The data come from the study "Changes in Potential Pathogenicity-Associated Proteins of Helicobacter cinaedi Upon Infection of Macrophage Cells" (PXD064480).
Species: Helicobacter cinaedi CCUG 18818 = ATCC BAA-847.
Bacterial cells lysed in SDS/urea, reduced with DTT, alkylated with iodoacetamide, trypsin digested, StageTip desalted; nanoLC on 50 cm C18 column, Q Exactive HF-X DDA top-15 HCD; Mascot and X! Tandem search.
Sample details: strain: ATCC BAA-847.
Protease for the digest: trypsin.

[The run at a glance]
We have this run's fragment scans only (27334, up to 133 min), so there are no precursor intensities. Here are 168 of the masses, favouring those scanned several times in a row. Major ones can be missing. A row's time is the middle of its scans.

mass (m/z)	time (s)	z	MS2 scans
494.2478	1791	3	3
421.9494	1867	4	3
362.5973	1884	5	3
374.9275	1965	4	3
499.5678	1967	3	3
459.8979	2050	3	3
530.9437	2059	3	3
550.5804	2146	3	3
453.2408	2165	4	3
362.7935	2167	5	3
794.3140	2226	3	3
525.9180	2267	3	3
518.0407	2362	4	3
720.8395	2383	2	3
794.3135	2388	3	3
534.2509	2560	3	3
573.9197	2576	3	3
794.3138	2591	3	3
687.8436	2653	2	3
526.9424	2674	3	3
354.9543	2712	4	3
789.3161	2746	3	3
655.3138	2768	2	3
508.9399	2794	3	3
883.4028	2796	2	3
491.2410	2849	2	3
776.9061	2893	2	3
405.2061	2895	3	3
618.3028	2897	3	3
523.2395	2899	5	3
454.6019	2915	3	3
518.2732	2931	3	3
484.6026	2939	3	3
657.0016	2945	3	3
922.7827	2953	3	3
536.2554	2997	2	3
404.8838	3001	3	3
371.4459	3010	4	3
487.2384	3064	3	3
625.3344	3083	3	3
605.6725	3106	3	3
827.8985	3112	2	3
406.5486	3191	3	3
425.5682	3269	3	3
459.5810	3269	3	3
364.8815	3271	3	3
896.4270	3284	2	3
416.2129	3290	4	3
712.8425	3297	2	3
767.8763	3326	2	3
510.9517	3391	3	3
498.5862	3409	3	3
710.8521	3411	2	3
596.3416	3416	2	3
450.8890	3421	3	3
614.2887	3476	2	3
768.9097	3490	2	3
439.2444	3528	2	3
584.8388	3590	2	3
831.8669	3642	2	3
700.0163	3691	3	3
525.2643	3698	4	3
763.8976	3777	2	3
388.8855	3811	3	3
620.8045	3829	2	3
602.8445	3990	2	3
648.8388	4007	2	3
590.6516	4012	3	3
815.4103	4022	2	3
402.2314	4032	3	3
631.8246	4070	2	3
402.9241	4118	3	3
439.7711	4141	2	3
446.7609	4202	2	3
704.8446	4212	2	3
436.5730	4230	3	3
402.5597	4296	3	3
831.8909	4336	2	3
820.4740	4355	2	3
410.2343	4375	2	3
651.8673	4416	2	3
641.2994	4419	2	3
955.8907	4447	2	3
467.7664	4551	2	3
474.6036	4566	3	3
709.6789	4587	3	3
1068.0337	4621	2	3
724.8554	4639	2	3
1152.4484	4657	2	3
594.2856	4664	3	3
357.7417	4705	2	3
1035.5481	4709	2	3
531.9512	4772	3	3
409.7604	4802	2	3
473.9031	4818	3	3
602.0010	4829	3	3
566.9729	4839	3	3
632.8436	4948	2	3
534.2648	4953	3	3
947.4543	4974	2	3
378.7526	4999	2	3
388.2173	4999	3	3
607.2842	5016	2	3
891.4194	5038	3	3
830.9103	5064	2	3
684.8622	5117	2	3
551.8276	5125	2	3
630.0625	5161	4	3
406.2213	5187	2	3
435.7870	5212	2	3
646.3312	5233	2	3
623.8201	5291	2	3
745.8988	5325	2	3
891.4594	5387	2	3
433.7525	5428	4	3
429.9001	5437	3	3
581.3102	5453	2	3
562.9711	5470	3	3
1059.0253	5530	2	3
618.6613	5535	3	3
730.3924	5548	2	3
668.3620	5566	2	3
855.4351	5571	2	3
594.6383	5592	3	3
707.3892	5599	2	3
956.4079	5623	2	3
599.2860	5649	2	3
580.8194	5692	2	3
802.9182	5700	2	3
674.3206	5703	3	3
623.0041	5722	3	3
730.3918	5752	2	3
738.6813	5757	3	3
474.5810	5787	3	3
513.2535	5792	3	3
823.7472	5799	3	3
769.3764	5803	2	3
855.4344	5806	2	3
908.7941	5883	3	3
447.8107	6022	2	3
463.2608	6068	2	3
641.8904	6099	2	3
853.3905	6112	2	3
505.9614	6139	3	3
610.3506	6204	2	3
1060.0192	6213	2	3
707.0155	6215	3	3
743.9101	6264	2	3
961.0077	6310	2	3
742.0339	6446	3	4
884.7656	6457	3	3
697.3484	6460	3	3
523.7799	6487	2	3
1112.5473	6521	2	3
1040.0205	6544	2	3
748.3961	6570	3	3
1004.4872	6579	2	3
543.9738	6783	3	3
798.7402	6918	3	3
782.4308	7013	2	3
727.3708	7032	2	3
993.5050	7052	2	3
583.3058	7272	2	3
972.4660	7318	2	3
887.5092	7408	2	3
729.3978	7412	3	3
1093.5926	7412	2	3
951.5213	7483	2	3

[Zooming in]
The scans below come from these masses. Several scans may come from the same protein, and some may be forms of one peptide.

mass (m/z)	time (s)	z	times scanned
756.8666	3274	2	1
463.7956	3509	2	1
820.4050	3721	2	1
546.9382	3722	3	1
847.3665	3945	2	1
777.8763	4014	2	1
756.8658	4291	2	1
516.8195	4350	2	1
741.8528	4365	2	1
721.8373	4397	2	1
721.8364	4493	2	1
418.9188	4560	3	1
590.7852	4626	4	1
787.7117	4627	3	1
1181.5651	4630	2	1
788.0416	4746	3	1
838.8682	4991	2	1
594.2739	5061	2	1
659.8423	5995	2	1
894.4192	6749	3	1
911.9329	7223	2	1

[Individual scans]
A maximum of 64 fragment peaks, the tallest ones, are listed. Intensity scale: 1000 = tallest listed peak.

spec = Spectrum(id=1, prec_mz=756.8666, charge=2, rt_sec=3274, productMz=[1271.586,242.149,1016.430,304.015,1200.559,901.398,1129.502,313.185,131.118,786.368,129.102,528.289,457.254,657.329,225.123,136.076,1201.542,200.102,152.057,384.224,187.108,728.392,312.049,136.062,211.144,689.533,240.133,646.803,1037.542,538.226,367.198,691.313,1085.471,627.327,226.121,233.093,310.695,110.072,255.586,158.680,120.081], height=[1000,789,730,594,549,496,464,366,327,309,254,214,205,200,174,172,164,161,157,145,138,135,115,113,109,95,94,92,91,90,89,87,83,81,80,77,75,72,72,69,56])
Possible peptides: {"LQESFGVESEPYK": "weak, 60%"}
Source protein: Chaperone protein DnaJ (dnaJ_2, A0AAI8MM03), if the peptide is right
Assigned peaks: imm(F) at 120.081 | y1-H2O at 129.102 | imm(Y) at 136.076 | b2-NH3 at 225.123 | b2 at 242.149 | y12-H2O++ at 691.313 | y11 at 1271.586

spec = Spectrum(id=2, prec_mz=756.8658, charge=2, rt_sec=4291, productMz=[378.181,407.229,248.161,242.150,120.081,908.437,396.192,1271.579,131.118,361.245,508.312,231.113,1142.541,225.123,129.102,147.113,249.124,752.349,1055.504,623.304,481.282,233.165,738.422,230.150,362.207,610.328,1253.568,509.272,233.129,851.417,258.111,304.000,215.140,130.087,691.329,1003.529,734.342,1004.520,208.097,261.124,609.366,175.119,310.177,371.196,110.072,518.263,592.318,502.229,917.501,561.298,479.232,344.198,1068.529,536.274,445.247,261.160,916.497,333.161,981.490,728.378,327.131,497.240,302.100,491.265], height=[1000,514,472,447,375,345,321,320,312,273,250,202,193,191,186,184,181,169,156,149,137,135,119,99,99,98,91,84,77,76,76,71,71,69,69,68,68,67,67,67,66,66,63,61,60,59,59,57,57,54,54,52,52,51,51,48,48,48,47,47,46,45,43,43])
Possible peptides: {"LQESFGVESEPYK": "very strong, 99%"}
Source protein: Chaperone protein DnaJ (dnaJ_2, A0AAI8MM03)
Assigned peaks: imm(F) at 120.081 | y1-H2O at 129.102 | y1-NH3 at 130.087 | y1 at 147.113 | b2-NH3 at 225.123 | b2 at 242.150 | y2 at 310.177 | b3 at 371.196 | y3 at 407.229 | y4-H2O at 518.263 | y4 at 536.274 | y5 at 623.304 | y6-H2O at 734.342 | y6 at 752.349 | y7 at 851.417 | y8 at 908.437 | y9 at 1055.504 | y10 at 1142.541 | y11-H2O at 1253.568 | y11 at 1271.579

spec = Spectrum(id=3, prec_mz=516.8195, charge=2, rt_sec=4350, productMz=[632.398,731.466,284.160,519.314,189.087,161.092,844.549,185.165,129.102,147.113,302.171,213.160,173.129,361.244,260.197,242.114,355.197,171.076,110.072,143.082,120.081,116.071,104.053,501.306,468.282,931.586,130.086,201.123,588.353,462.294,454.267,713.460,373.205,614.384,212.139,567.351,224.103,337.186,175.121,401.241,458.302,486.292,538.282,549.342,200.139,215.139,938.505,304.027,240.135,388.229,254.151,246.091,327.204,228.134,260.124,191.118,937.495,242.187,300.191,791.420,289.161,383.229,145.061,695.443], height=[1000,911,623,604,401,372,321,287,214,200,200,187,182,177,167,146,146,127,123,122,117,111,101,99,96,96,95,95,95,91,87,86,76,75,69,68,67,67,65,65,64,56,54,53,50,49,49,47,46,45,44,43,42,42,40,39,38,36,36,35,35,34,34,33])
Possible peptides: {"TSIVLGTTLK": "very strong, 99%"}
Source protein: Chaperone protein DnaJ (dnaJ_2, A0AAI8MM03)
Assigned peaks: y1-H2O at 129.102 | y1-NH3 at 130.086 | y1 at 147.113 | a2 at 161.092 | b2-H2O at 171.076 | internal SI-CO at 173.129 | internal IV-CO at 185.165 | b2 at 189.087 | internal SI at 201.123 | internal IV at 213.160 | internal TL at 215.139 | internal GTT-H2O at 242.114 | y2-H2O at 242.187 | internal GTT at 260.124 | y2 at 260.197 | b3-H2O at 284.160 | internal SIV at 300.191 | b3 at 302.171 | y3 at 361.244 | internal LGTT at 373.205 | b4-H2O at 383.229 | b4 at 401.241 | y4 at 462.294 | y5-H2O at 501.306 | y5 at 519.314 | y6-H2O at 614.384 | y6 at 632.398 | y7-H2O at 713.460 | y7 at 731.466 | y8 at 844.549 | y9 at 931.586

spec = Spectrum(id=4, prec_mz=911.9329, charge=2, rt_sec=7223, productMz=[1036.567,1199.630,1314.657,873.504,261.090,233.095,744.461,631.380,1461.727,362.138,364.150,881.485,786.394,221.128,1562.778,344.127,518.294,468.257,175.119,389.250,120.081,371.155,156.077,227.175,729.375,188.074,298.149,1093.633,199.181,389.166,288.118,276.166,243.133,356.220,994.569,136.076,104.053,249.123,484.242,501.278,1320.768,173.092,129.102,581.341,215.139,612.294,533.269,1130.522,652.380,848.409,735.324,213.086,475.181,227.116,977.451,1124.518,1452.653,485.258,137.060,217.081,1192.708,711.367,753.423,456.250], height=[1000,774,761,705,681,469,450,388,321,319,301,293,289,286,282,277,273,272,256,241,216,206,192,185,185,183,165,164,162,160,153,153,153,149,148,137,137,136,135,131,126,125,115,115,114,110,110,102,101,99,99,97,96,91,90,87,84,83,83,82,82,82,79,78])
Possible peptides: {"METFDYYEILEITR": "very strong, 99%"}
Source protein: Chaperone protein DnaJ (dnaJ_2, A0AAI8MM03)
Assigned peaks: imm(M) at 104.053 | imm(F) at 120.081 | imm(Y) at 136.076 | y1 at 175.119 | internal IL-CO at 199.181 | internal IT at 215.139 | internal TF-CO at 221.128 | internal IL at 227.175 | a2 at 233.095 | internal EI at 243.133 | internal TF at 249.123 | b2 at 261.090 | y2 at 276.166 | b3-H2O at 344.127 | internal EIL at 356.220 | b3 at 362.138 | internal TFD at 364.150 | y3 at 389.250 | internal EILE at 485.258 | y4 at 518.294 | y5 at 631.380 | y6 at 744.461 | y7 at 873.504 | y8 at 1036.567 | y9 at 1199.630 | y10 at 1314.657 | y11 at 1461.727 | y12 at 1562.778

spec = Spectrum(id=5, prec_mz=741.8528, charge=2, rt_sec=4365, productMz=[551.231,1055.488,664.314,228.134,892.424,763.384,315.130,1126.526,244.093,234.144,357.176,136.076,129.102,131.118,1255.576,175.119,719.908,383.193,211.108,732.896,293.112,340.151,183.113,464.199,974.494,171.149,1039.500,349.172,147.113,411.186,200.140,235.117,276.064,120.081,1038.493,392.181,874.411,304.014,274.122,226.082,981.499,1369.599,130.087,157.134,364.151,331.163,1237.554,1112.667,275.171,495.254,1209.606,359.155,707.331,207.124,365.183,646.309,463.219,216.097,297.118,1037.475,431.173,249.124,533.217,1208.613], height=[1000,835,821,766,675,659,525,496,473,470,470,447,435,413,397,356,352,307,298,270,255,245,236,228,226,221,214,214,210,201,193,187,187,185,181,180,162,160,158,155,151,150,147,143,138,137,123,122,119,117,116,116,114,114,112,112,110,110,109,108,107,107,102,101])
Possible peptides: {"INEAYEVLSDDSK": "very strong, 99%"}
Source protein: Chaperone protein DnaJ (dnaJ_2, A0AAI8MM03)
Assigned peaks: y1-H2O at 129.102 | y1-NH3 at 130.087 | imm(Y) at 136.076 | y1 at 147.113 | a2 at 200.140 | b2-NH3 at 211.108 | internal NE-CO at 216.097 | internal NE-H2O at 226.082 | b2 at 228.134 | y2 at 234.144 | internal NE at 244.093 | internal YE at 293.112 | internal NEA-H2O at 297.118 | internal NEA at 315.130 | y3-H2O at 331.163 | b3-NH3 at 340.151 | y3 at 349.172 | b3 at 357.176 | internal EAY at 364.151 | internal YEV at 392.181 | b4-NH3 at 411.186 | internal AYEV at 463.219 | y4 at 464.199 | y5-H2O at 533.217 | y5 at 551.231 | y6-H2O at 646.309 | y6 at 664.314 | y7 at 763.384 | y8-H2O at 874.411 | y8 at 892.424 | y9-H2O at 1037.475 | y9 at 1055.488 | y10 at 1126.526 | y11-H2O at 1237.554 | y11 at 1255.576

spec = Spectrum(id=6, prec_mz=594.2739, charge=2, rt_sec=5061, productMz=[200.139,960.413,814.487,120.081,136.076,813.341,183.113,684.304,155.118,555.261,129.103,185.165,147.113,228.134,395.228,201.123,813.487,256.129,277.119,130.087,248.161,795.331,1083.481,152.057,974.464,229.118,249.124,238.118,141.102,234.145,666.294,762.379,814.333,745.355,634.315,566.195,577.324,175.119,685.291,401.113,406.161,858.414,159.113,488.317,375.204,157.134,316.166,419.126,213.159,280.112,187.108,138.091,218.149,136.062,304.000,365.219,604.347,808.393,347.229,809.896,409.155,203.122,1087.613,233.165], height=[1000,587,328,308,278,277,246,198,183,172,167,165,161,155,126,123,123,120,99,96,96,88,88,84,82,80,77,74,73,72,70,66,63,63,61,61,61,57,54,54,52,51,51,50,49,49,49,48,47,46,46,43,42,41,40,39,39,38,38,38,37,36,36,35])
Possible peptides: {"NLFEEC[+57.0215]FTK": "very strong, 99%"}
Source protein: Chaperone protein DnaJ (dnaJ_2, A0AAI8MM03)
Assigned peaks: imm(F) at 120.081 | y1-H2O at 129.103 | y1-NH3 at 130.087 | y1 at 147.113 | a2 at 200.139 | b2 at 228.134 | y2 at 248.161 | internal FT at 249.124 | internal FE at 277.119 | b3 at 375.204 | y3 at 395.228 | internal EEC[+57.0215]-H2O at 401.113 | internal FEE at 406.161 | internal C[+57.0215]FT at 409.155 | internal EEC[+57.0215] at 419.126 | y4 at 555.261 | internal FEEC[+57.0215] at 566.195 | y5-H2O at 666.294 | y5 at 684.304 | y6-H2O at 795.331 | y6 at 813.341 | y7 at 960.413

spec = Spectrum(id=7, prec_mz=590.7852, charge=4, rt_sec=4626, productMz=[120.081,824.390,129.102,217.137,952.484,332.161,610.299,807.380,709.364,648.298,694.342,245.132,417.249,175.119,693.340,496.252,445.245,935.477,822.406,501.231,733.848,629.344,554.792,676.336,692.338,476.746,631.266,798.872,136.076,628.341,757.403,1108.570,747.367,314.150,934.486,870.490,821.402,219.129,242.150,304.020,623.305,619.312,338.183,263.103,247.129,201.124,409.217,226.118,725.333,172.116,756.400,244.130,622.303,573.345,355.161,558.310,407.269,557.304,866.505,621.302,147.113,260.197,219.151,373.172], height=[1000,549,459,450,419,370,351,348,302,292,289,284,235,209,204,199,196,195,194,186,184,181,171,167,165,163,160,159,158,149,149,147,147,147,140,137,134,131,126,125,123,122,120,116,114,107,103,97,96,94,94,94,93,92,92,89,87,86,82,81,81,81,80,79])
Possible peptides: {"DKEQFVFDNEGVKDVNSAYR": "very strong, 99%"}
Source protein: Chaperone protein DnaJ (dnaJ_2, A0AAI8MM03)
Assigned peaks: imm(F) at 120.081 | imm(Y) at 136.076 | y1 at 175.119 | b2-H2O at 226.118 | b2 at 244.130 | internal FD at 263.103 | y2 at 338.183 | b3-H2O at 355.161 | b3 at 373.172 | y3 at 409.217 | y8++ at 476.746 | y4 at 496.252 | b4 at 501.231 | y10++ at 554.792 | y5 at 610.299 | y11++ at 619.312 | b5-NH3 at 631.266 | b5 at 648.298 | y12++ at 676.336 | y6-NH3 at 692.338 | y6 at 709.364 | y13-NH3++ at 725.333 | y13++ at 733.848 | b6 at 747.367 | y14-NH3++ at 798.872 | y14++ at 807.380 | y7 at 824.390 | y8 at 952.484 | y10 at 1108.570

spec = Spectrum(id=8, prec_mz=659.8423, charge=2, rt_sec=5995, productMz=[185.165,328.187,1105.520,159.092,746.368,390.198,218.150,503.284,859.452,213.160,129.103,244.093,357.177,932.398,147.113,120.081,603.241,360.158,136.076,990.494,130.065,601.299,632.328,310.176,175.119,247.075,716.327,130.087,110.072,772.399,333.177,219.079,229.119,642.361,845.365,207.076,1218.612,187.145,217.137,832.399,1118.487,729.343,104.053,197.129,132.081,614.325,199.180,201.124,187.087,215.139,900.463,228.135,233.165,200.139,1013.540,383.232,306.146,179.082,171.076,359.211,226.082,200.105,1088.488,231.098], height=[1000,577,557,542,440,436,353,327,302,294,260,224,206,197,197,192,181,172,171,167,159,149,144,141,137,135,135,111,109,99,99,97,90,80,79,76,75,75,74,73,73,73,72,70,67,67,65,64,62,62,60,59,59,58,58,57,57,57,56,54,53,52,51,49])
Possible peptides: unknown
Part of the spectrum fits: VLDMLNEIGDAK, charge 2, m/z 659.34; its peaks: y1 at 147.113 | b2 at 213.160 | y2 at 218.150 | b3 at 328.187 | y3 at 333.177 | y4 at 390.198 | y5 at 503.284 | y6 at 632.328 | y7 at 746.368 | y8 at 859.452 | y9 at 990.494 | y10 at 1105.520

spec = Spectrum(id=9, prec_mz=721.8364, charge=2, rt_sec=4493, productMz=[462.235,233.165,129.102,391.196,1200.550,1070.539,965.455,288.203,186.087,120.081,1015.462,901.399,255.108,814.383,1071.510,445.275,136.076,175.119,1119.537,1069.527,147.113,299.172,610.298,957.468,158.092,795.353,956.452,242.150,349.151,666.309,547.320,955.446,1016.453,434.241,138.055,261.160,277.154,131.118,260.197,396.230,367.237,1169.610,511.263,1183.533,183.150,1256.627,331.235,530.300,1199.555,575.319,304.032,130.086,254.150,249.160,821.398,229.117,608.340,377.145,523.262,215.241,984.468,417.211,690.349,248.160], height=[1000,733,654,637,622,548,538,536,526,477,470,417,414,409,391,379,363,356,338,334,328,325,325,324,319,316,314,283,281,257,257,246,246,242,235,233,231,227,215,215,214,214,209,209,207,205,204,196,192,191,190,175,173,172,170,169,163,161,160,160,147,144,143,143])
Possible peptides: {"EGLQNSGFSGFSGR": "very strong, 98%"}
Source protein: Chaperone protein DnaJ (dnaJ_2, A0AAI8MM03)
Assigned peaks: imm(F) at 120.081 | y1-NH3 at 158.092 | y1 at 175.119 | y5 at 523.262 | y6 at 610.298 | y8 at 814.383 | y10 at 1015.462
Likely also present: FIAM[+15.9949]GIESAEMTK, charge 2, m/z 722.35; its peaks: y1 at 147.113 | y2 at 248.160 | b2 at 261.160 | y6 at 666.309 | y7 at 795.353 | y9 at 965.455 | y11 at 1183.533

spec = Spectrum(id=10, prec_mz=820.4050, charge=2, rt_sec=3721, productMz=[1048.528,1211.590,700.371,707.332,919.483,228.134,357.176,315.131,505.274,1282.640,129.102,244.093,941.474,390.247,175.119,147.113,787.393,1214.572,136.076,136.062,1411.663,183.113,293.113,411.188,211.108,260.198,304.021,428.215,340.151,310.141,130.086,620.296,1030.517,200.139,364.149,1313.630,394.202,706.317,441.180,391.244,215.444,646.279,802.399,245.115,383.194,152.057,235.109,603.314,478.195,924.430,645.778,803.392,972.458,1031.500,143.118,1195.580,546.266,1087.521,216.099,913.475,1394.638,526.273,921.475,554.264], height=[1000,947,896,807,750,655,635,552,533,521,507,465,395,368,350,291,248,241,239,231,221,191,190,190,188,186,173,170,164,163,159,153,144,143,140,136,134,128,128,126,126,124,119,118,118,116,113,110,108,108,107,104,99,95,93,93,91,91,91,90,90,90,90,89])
Possible peptides: {"INEAYEVLSDDSKR at M+1": "very strong, 99%"}
Source protein: Chaperone protein DnaJ (dnaJ_2, A0AAI8MM03)
Assigned peaks: imm(Y) at 136.076 | y1 at 175.119 | a2 at 200.139 | b2-NH3 at 211.108 | internal NE-CO at 216.099 | b2 at 228.134 | internal AY at 235.109 | internal NE at 244.093 | internal YE at 293.113 | internal NEA at 315.131 | b3-NH3 at 340.151 | b3 at 357.176 | internal EAY at 364.149 | y3 at 390.247 | b4-NH3 at 411.188 | b4 at 428.215 | internal NEAY at 478.195 | y4 at 505.274 | y5 at 620.296 | y6 at 707.332 | y7-H2O at 802.399 | y7-NH3 at 803.392 | y8 at 919.483 | y9-H2O at 1030.517 | y9-NH3 at 1031.500 | y9 at 1048.528 | y10 at 1211.590 | y11 at 1282.640 | y12-NH3 at 1394.638 | y12 at 1411.663

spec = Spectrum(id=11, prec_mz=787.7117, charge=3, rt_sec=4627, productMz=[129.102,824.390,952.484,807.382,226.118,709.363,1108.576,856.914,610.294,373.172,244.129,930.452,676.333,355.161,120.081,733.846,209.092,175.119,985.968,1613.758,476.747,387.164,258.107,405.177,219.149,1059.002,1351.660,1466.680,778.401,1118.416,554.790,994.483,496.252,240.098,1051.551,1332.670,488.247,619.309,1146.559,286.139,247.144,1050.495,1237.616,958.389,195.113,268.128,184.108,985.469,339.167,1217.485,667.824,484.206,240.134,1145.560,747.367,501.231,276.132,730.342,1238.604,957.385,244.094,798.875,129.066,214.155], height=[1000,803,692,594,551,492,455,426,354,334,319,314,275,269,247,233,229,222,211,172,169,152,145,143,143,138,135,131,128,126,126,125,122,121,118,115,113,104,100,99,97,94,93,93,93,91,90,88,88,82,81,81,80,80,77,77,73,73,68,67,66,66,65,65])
Possible peptides: {"DKEQFVFDNEGVKDVNSAYR at M+1": "very strong, 99%"}
Source protein: Chaperone protein DnaJ (dnaJ_2, A0AAI8MM03)
Assigned peaks: imm(F) at 120.081 | y1 at 175.119 | internal FV-CO at 219.149 | b2-H2O at 226.118 | internal EQ-H2O at 240.098 | internal NE at 244.094 | b2 at 244.129 | internal FV at 247.144 | internal EQ at 258.107 | internal EGV-H2O at 268.128 | internal QF at 276.132 | internal EGV at 286.139 | b3-H2O at 355.161 | b3 at 373.172 | internal EQF-H2O at 387.164 | internal EQF at 405.177 | y8++ at 476.747 | b4-NH3 at 484.206 | y4 at 496.252 | b4 at 501.231 | y10++ at 554.790 | y5 at 610.294 | y11++ at 619.309 | y12-NH3++ at 667.824 | y12++ at 676.333 | y6 at 709.363 | b6-NH3 at 730.342 | y13++ at 733.846 | b6 at 747.367 | y14-NH3++ at 798.875 | y14++ at 807.382 | y7 at 824.390 | y15++ at 856.914 | y16++ at 930.452 | y8 at 952.484 | y17-H2O++ at 985.469 | y17-NH3++ at 985.968 | y17++ at 994.483 | y18-NH3++ at 1050.495 | y9 at 1051.551 | y18++ at 1059.002 | y10 at 1108.576 | y11 at 1237.616 | y12 at 1351.660 | y13 at 1466.680 | y14 at 1613.758

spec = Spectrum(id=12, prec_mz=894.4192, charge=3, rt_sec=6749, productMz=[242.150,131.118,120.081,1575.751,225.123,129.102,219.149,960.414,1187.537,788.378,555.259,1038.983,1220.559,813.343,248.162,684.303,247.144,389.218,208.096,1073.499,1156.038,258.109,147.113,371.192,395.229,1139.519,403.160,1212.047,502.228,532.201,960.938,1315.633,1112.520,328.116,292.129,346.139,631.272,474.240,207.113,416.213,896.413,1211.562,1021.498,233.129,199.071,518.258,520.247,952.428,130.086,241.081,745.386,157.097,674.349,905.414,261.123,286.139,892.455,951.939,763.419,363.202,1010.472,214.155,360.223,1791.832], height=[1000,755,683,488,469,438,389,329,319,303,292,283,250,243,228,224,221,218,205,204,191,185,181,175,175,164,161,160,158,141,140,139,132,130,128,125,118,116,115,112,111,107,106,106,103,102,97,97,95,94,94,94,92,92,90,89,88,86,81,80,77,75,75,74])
Against scan 2, the neutral mass is about 1168.52 Da heavier. The peaks in common include that scan's b2, b3 and y1. Shifted by that mass: that scan's y3 to 1575.751 (y12 here), y5 to 1791.832 (y14 here).
Possible peptides: {"LQESFGVESEPYKNLFEEC[+57.0215]FTK": "very strong, 99%"}
Source protein: Chaperone protein DnaJ (dnaJ_2, A0AAI8MM03)
Assigned peaks: imm(F) at 120.081 | y1-H2O at 129.102 | y1-NH3 at 130.086 | y1 at 147.113 | internal GV at 157.097 | a2 at 214.155 | b2-NH3 at 225.123 | internal PY-CO at 233.129 | b2 at 242.150 | y2 at 248.162 | internal QE at 258.109 | internal PY at 261.123 | internal GVE at 286.139 | internal SFG at 292.129 | b3 at 371.192 | internal PYK at 389.218 | y3 at 395.229 | internal EPYK at 518.258 | y4 at 555.259 | y5 at 684.303 | y12++ at 788.378 | y6 at 813.343 | y14++ at 896.413 | y15-H2O++ at 951.939 | y15-NH3++ at 952.428 | y7 at 960.414 | y15++ at 960.938 | y16++ at 1010.472 | y17++ at 1038.983 | y8 at 1073.499 | y18++ at 1112.520 | y19++ at 1156.038 | y9 at 1187.537 | y20-NH3++ at 1212.047 | y20++ at 1220.559 | y10 at 1315.633 | y12 at 1575.751 | y14 at 1791.832

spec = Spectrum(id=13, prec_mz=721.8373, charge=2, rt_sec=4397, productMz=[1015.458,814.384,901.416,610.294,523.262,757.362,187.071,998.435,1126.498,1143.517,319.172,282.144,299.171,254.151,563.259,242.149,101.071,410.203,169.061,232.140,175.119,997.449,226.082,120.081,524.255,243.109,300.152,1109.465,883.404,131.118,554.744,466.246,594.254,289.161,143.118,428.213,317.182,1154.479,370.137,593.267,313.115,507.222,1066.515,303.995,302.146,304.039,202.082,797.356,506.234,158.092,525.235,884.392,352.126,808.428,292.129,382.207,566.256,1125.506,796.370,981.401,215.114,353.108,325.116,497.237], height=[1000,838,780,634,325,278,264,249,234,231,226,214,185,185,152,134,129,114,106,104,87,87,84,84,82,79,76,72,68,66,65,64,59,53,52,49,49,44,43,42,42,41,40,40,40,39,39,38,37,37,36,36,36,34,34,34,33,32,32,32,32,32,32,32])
Same precursor as scan 9, but 2 min earlier. Recurring here: that scan's y1, y5, y6, y8 and y10.
Possible peptides: {"EGLQNSGFSGFSGR": "very strong, 99%"}
Source protein: Chaperone protein DnaJ (dnaJ_2, A0AAI8MM03)
Assigned peaks: imm(Q) at 101.071 | imm(F) at 120.081 | y1-NH3 at 158.092 | b2-H2O at 169.061 | y1 at 175.119 | b2 at 187.071 | internal NS at 202.082 | y2-NH3 at 215.114 | y2 at 232.140 | internal LQ at 242.149 | internal QN at 243.109 | b3-H2O at 282.144 | internal SGF at 292.129 | internal GLQ at 299.171 | b3 at 300.152 | y3-NH3 at 302.146 | y3 at 319.172 | b4-H2O at 410.203 | b4 at 428.213 | y5-NH3 at 506.234 | y5 at 523.262 | b5-NH3 at 525.235 | y11-H2O++ at 563.259 | y6-NH3 at 593.267 | y6 at 610.294 | y7 at 757.362 | y8-H2O at 796.370 | y8-NH3 at 797.356 | y8 at 814.384 | y9-H2O at 883.404 | y9-NH3 at 884.392 | y9 at 901.416 | y10-H2O at 997.449 | y10-NH3 at 998.435 | y10 at 1015.458 | y11-H2O at 1125.506 | y11-NH3 at 1126.498 | y11 at 1143.517

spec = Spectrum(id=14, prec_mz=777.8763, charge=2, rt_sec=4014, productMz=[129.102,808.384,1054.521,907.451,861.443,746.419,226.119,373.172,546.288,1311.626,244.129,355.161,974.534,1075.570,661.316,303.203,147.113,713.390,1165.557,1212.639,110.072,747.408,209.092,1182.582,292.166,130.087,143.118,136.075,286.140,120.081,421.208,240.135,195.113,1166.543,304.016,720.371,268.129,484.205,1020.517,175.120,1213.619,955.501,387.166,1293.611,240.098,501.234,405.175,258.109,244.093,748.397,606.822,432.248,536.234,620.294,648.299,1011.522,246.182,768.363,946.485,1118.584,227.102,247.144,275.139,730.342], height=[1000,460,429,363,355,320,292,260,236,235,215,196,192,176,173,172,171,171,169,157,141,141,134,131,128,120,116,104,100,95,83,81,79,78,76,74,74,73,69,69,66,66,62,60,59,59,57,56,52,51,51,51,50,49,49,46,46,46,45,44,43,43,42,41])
Relative to scan 7, this peptide measures about 805.37 Da lighter. Shared peaks include that scan's b2, b3, b4 and b5. Shifted by that mass: that scan's y8 to 147.113 (y1 here), y10 to 303.203 (y3 here).
Possible peptides: {"DKEQFVFDNEGVK": "very strong, 99%"}
Source protein: Chaperone protein DnaJ (dnaJ_2, A0AAI8MM03)
Assigned peaks: imm(F) at 120.081 | y1-H2O at 129.102 | y1-NH3 at 130.087 | y1 at 147.113 | b2-H2O at 226.119 | b2-NH3 at 227.102 | internal EQ-H2O at 240.098 | internal NE at 244.093 | b2 at 244.129 | y2 at 246.182 | internal FV at 247.144 | internal EQ at 258.109 | internal EGV-H2O at 268.129 | internal EGV at 286.140 | y3 at 303.203 | b3-H2O at 355.161 | b3 at 373.172 | internal EQF-H2O at 387.166 | internal EQF at 405.175 | y4 at 432.248 | b4-NH3 at 484.205 | b4 at 501.234 | y5 at 546.288 | b5 at 648.299 | y6 at 661.316 | b6-NH3 at 730.342 | y7 at 808.384 | y8 at 907.451 | y9 at 1054.521 | y10-NH3 at 1165.557 | y10 at 1182.582 | y11-H2O at 1293.611 | y11 at 1311.626

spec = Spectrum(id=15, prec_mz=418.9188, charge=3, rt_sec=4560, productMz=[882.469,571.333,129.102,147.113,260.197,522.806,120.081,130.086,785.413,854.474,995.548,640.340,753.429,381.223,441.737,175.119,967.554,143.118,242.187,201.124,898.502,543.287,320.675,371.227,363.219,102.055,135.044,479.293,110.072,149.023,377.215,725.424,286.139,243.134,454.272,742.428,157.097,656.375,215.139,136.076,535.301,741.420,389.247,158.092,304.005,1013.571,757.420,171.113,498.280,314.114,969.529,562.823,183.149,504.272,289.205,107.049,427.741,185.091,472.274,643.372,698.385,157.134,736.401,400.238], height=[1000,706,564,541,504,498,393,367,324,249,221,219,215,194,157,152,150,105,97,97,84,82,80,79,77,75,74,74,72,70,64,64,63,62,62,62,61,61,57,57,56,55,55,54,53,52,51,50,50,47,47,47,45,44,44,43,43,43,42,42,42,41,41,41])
Possible peptides: {"IPSLRGELELK": "very strong, 99%"}
Source protein: Chaperone protein DnaJ (dnaJ_2, A0AAI8MM03)
Assigned peaks: imm(E) at 102.055 | y1-H2O at 129.102 | y1-NH3 at 130.086 | y1 at 147.113 | a2 at 183.149 | y2-H2O at 242.187 | y2 at 260.197 | y3-H2O at 371.227 | b7++ at 377.215 | y10+++ at 381.223 | y8++ at 479.293 | b9++ at 498.280 | y9++ at 522.806 | y10-NH3++ at 562.823 | y10++ at 571.333 | internal PSLRGE at 640.340 | b7-NH3 at 736.401 | b7 at 753.429 | a9 at 967.554 | b9 at 995.548

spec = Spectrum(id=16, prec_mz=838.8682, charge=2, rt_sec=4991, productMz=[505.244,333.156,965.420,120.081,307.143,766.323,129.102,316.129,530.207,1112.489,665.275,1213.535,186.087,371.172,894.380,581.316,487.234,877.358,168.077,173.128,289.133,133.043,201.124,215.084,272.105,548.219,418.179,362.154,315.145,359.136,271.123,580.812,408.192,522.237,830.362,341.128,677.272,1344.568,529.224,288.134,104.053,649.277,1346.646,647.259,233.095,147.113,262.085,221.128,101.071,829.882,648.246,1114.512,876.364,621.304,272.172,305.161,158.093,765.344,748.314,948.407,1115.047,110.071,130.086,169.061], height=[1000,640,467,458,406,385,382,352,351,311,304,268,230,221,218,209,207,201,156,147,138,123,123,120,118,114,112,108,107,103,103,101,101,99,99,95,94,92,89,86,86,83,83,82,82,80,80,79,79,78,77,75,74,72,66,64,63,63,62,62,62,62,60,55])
Possible peptides: {"QGFMTFAQTC[+57.0215]PTC[+57.0215]K": "very strong, 99%"}
Source protein: Chaperone protein DnaJ (dnaJ_2, A0AAI8MM03)
Assigned peaks: a1 at 101.071 | imm(M) at 104.053 | imm(F) at 120.081 | y1-H2O at 129.102 | y1-NH3 at 130.086 | imm(C(cam)) at 133.043 | y1 at 147.113 | a2 at 158.093 | b2-H2O at 168.077 | b2-NH3 at 169.061 | b2 at 186.087 | internal MT-H2O at 215.084 | internal MT at 233.095 | internal TC[+57.0215] at 262.085 | y2-H2O at 289.133 | a3 at 305.161 | y2 at 307.143 | b3-H2O at 315.145 | b3-NH3 at 316.129 | b3 at 333.156 | internal TC[+57.0215]P-H2O at 341.128 | internal TC[+57.0215]P at 359.136 | y3 at 408.192 | y4-H2O at 487.234 | y4 at 505.244 | b5-NH3 at 548.219 | y5-H2O at 647.259 | y5-NH3 at 648.246 | y5 at 665.275 | y6-H2O at 748.314 | b7-H2O at 765.344 | y6 at 766.323 | y7-H2O at 876.364 | y7-NH3 at 877.358 | y7 at 894.380 | y8 at 965.420 | y9 at 1112.489 | y10 at 1213.535 | y11 at 1344.568

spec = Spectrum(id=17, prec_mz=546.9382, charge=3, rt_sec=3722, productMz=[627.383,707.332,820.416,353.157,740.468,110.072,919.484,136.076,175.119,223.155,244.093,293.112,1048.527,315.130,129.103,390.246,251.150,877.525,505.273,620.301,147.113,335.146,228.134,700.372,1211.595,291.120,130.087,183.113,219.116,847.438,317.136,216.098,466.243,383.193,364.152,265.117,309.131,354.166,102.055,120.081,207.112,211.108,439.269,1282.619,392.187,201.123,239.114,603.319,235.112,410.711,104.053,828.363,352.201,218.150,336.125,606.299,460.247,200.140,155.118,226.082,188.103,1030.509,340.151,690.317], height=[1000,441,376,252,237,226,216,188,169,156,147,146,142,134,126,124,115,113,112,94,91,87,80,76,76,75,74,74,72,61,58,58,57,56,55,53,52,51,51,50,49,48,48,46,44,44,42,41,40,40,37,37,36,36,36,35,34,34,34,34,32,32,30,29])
Compared with scan 5, the neutral mass is about 156.10 Da heavier. The peaks in common include scan 5's b2. Shifted by that mass: scan 5's y2 to 390.246 (y3 here), y3 to 505.273 (y4 here), y4 to 620.301 (y5 here), y5 to 707.332 (y6 here), y6 to 820.416 (y7 here).
Possible peptides: {"INEAYEVLSDDSKR": "very strong, 99%"}
Source protein: Chaperone protein DnaJ (dnaJ_2, A0AAI8MM03)
Assigned peaks: imm(E) at 102.055 | imm(Y) at 136.076 | y1 at 175.119 | a2 at 200.140 | b2-NH3 at 211.108 | b2 at 228.134 | internal NEA at 315.130 | b3-NH3 at 340.151 | y6++ at 354.166 | internal EAY at 364.152 | y3 at 390.246 | y7++ at 410.711 | y8++ at 460.247 | y4 at 505.273 | y10++ at 606.299 | y5 at 620.301 | y6 at 707.332 | y7 at 820.416 | y8 at 919.484 | y9-H2O at 1030.509 | y9 at 1048.527 | y10 at 1211.595 | y11 at 1282.619
Likely also present: NTHIPLLER, charge 2, m/z 546.81; its peaks: b2 at 216.098 | b3 at 353.157 | b4 at 466.243 | y5 at 627.383 | y6 at 740.468 | y7 at 877.525

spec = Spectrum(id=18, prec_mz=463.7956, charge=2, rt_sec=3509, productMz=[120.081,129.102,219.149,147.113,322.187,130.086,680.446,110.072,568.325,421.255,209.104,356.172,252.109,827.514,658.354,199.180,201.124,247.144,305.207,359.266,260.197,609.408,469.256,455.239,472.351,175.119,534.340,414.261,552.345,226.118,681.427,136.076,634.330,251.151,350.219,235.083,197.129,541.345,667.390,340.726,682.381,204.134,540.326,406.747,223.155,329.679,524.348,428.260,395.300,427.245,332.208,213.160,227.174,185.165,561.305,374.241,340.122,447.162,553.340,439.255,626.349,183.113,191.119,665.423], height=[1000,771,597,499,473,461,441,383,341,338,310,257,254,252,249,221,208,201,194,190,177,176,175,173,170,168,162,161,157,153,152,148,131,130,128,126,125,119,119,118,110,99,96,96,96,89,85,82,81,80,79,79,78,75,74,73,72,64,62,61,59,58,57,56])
Possible peptides: {"VFAHIVLK": "very strong, 99%"}
Source protein: Uncharacterized protein (HCCG_00190, A0ABN0B8C0)
Assigned peaks: imm(H) at 110.072 | imm(F) at 120.081 | y1-H2O at 129.102 | y1-NH3 at 130.086 | y1 at 147.113 | internal IV-CO at 185.165 | internal AH at 209.104 | internal IV at 213.160 | a2 at 219.149 | internal HI-CO at 223.155 | b2 at 247.144 | internal HI at 251.151 | y2 at 260.197 | y5++ at 305.207 | internal AHI at 322.187 | y6++ at 340.726 | internal HIV at 350.219 | internal FAH at 356.172 | y3 at 359.266 | y7++ at 414.261 | internal AHIV at 421.255 | a4 at 427.245 | b4 at 455.239 | internal FAHI at 469.256 | y4 at 472.351 | a5 at 540.326 | b5 at 568.325 | y5 at 609.408 | b6 at 667.390 | y6 at 680.446 | y7 at 827.514

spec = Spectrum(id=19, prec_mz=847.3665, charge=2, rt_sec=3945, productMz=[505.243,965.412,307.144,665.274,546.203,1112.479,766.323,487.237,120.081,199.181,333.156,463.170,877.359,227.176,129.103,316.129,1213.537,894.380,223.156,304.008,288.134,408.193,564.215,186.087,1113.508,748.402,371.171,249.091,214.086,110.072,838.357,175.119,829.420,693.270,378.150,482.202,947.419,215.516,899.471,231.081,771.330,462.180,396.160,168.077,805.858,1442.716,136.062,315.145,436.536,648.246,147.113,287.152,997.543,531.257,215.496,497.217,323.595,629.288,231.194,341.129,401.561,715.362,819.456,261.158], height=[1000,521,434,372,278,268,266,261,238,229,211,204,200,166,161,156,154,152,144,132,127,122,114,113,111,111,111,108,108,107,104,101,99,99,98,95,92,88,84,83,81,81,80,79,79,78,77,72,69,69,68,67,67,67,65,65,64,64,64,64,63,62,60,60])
Possible peptides: {"QGFM[+15.9949]TFAQTC[+57.0215]PTC[+57.0215]K at M+1": "very strong, 99%"}
Source protein: Chaperone protein DnaJ (dnaJ_2, A0AAI8MM03)
Assigned peaks: imm(F) at 120.081 | y1-H2O at 129.103 | y1 at 147.113 | b2-H2O at 168.077 | b2 at 186.087 | internal M[+15.9949]T-H2O at 231.081 | internal M[+15.9949]T at 249.091 | y2 at 307.144 | b3-H2O at 315.145 | b3-NH3 at 316.129 | b3 at 333.156 | internal FM[+15.9949]T-H2O at 378.150 | internal FM[+15.9949]T at 396.160 | y3 at 408.193 | b4-H2O at 462.180 | b4-NH3 at 463.170 | y4-H2O at 487.237 | y4 at 505.243 | b5-NH3 at 564.215 | y5-NH3 at 648.246 | y5 at 665.274 | y6 at 766.323 | parent-NH3++ at 838.357 | y7-NH3 at 877.359 | y7 at 894.380 | y8-H2O at 947.419 | y8 at 965.412 | y9 at 1112.479 | y10 at 1213.537

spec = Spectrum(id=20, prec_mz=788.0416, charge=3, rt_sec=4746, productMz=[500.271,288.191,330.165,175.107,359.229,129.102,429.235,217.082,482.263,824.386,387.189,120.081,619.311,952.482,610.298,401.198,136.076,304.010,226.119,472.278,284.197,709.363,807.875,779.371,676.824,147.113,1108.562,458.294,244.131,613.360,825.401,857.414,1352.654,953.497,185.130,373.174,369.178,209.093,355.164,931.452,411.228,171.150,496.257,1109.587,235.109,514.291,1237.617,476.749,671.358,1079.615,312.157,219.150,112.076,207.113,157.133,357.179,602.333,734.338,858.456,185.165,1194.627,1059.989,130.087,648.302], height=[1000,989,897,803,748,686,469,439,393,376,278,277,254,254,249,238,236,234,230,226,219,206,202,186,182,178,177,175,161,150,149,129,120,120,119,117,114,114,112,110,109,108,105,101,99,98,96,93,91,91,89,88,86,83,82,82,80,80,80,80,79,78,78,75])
Possible peptides: {"DKEQFVFDN[+0.9840]EGVKDVNSAYR at M+1": "strong, 90%"}
Source protein: Chaperone protein DnaJ (dnaJ_2, A0AAI8MM03)
Assigned peaks: imm(F) at 120.081 | imm(Y) at 136.076 | b2-H2O at 226.119 | b2 at 244.131 | b3-H2O at 355.164 | b3 at 373.174 | y8++ at 476.749 | y4 at 496.257 | y5 at 610.298 | y11++ at 619.311 | b5 at 648.302 | y12++ at 676.824 | y6 at 709.363 | y13++ at 734.338 | y14++ at 807.875 | y7 at 824.386 | y15++ at 857.414 | y8 at 952.482 | y10 at 1108.562 | y11 at 1237.617 | y12 at 1352.654

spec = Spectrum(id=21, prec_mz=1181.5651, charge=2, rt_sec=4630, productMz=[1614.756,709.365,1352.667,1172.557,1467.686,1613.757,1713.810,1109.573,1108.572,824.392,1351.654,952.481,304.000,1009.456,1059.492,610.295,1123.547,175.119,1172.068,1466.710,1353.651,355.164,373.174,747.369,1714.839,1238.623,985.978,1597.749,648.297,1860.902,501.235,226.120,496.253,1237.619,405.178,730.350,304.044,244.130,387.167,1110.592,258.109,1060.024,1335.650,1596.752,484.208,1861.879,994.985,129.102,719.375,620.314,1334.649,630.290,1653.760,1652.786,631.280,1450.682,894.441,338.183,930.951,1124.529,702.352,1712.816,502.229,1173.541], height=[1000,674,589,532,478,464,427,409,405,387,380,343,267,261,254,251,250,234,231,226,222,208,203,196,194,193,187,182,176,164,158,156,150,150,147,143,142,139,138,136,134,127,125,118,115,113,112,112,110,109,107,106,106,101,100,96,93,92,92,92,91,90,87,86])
Possible peptides: {"DKEQFVFDN[+0.9840]EGVKDVNSAYR at M+1": "weak, 60%", "DKEQFVFDNEGVKDVNSAYR at M+2": "very weak, 30%"}
Source protein: Chaperone protein DnaJ (dnaJ_2, A0AAI8MM03)
Assigned peaks, assuming the first: y1 at 175.119 | b2-H2O at 226.120 | b2 at 244.130 | internal EQ at 258.109 | y2 at 338.183 | b3-H2O at 355.164 | b3 at 373.174 | internal EQF-H2O at 387.167 | internal EQF at 405.178 | b4-NH3 at 484.208 | y4 at 496.253 | b4 at 501.235 | y5 at 610.295 | b5-H2O at 630.290 | b5-NH3 at 631.280 | b5 at 648.297 | y6 at 709.365 | a6 at 719.375 | b6-NH3 at 730.350 | b6 at 747.369 | y7 at 824.392 | b7 at 894.441 | y16++ at 930.951 | y8 at 952.481 | y17-H2O++ at 985.978 | y17++ at 994.985 | b8 at 1009.456 | y18++ at 1059.492 | y10 at 1108.572 | y10 iso1 at 1109.573 | y19++ at 1123.547 | parent-H2O++ at 1172.068 | parent-NH3++ at 1172.557 | y11 at 1237.619 | y11 iso1 at 1238.623 | y12-H2O at 1334.649 | y12-H2O iso1 at 1335.650 | y12 at 1352.667 | y13 at 1467.686 | y14-H2O at 1596.752 | y14-H2O iso1 at 1597.749 | y14 at 1614.756 | y15 at 1713.810 | y16 at 1860.902

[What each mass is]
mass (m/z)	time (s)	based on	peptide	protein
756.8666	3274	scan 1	LQESFGVESEPYK (uncertain)	Chaperone protein DnaJ (A0AAI8MM03), if the peptide is right
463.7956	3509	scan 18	VFAHIVLK	Uncharacterized protein (A0ABN0B8C0)
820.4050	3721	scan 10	INEAYEVLSDDSKR at M+1	Chaperone protein DnaJ (A0AAI8MM03)
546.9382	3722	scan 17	INEAYEVLSDDSKR	Chaperone protein DnaJ (A0AAI8MM03)
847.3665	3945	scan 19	QGFM[+15.9949]TFAQTC[+57.0215]PTC[+57.0215]K at M+1	Chaperone protein DnaJ (A0AAI8MM03)
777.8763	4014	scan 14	DKEQFVFDNEGVK	Chaperone protein DnaJ (A0AAI8MM03)
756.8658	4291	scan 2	LQESFGVESEPYK	Chaperone protein DnaJ (A0AAI8MM03)
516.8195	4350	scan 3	TSIVLGTTLK	Chaperone protein DnaJ (A0AAI8MM03)
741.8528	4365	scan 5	INEAYEVLSDDSK	Chaperone protein DnaJ (A0AAI8MM03)
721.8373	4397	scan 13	EGLQNSGFSGFSGR	Chaperone protein DnaJ (A0AAI8MM03)
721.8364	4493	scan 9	EGLQNSGFSGFSGR	Chaperone protein DnaJ (A0AAI8MM03)
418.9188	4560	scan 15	IPSLRGELELK	Chaperone protein DnaJ (A0AAI8MM03)
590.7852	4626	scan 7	DKEQFVFDNEGVKDVNSAYR	Chaperone protein DnaJ (A0AAI8MM03)
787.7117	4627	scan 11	DKEQFVFDNEGVKDVNSAYR at M+1	Chaperone protein DnaJ (A0AAI8MM03)
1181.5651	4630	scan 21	DKEQFVFDN[+0.9840]EGVKDVNSAYR at M+1 (uncertain)	Chaperone protein DnaJ (A0AAI8MM03)
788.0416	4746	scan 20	DKEQFVFDN[+0.9840]EGVKDVNSAYR at M+1	Chaperone protein DnaJ (A0AAI8MM03)
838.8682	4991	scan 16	QGFMTFAQTC[+57.0215]PTC[+57.0215]K	Chaperone protein DnaJ (A0AAI8MM03)
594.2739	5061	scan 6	NLFEEC[+57.0215]FTK	Chaperone protein DnaJ (A0AAI8MM03)
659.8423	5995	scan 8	not assigned	-
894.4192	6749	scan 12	LQESFGVESEPYKNLFEEC[+57.0215]FTK	Chaperone protein DnaJ (A0AAI8MM03)
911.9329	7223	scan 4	METFDYYEILEITR	Chaperone protein DnaJ (A0AAI8MM03)

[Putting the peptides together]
- Scans 2, 3, 4, 5, 6, 7, 9, 10, 11, 12, 13, 14, 15, 16, 17, 19, 20 and 21: 12 peptides of Chaperone protein DnaJ (dnaJ_2, A0AAI8MM03). These scans cover residues 1-14, 50-63, 72-85, 177-190, 274-294, 301-320 and 346-367 of its 388 residues. Scan 1 may belong here too.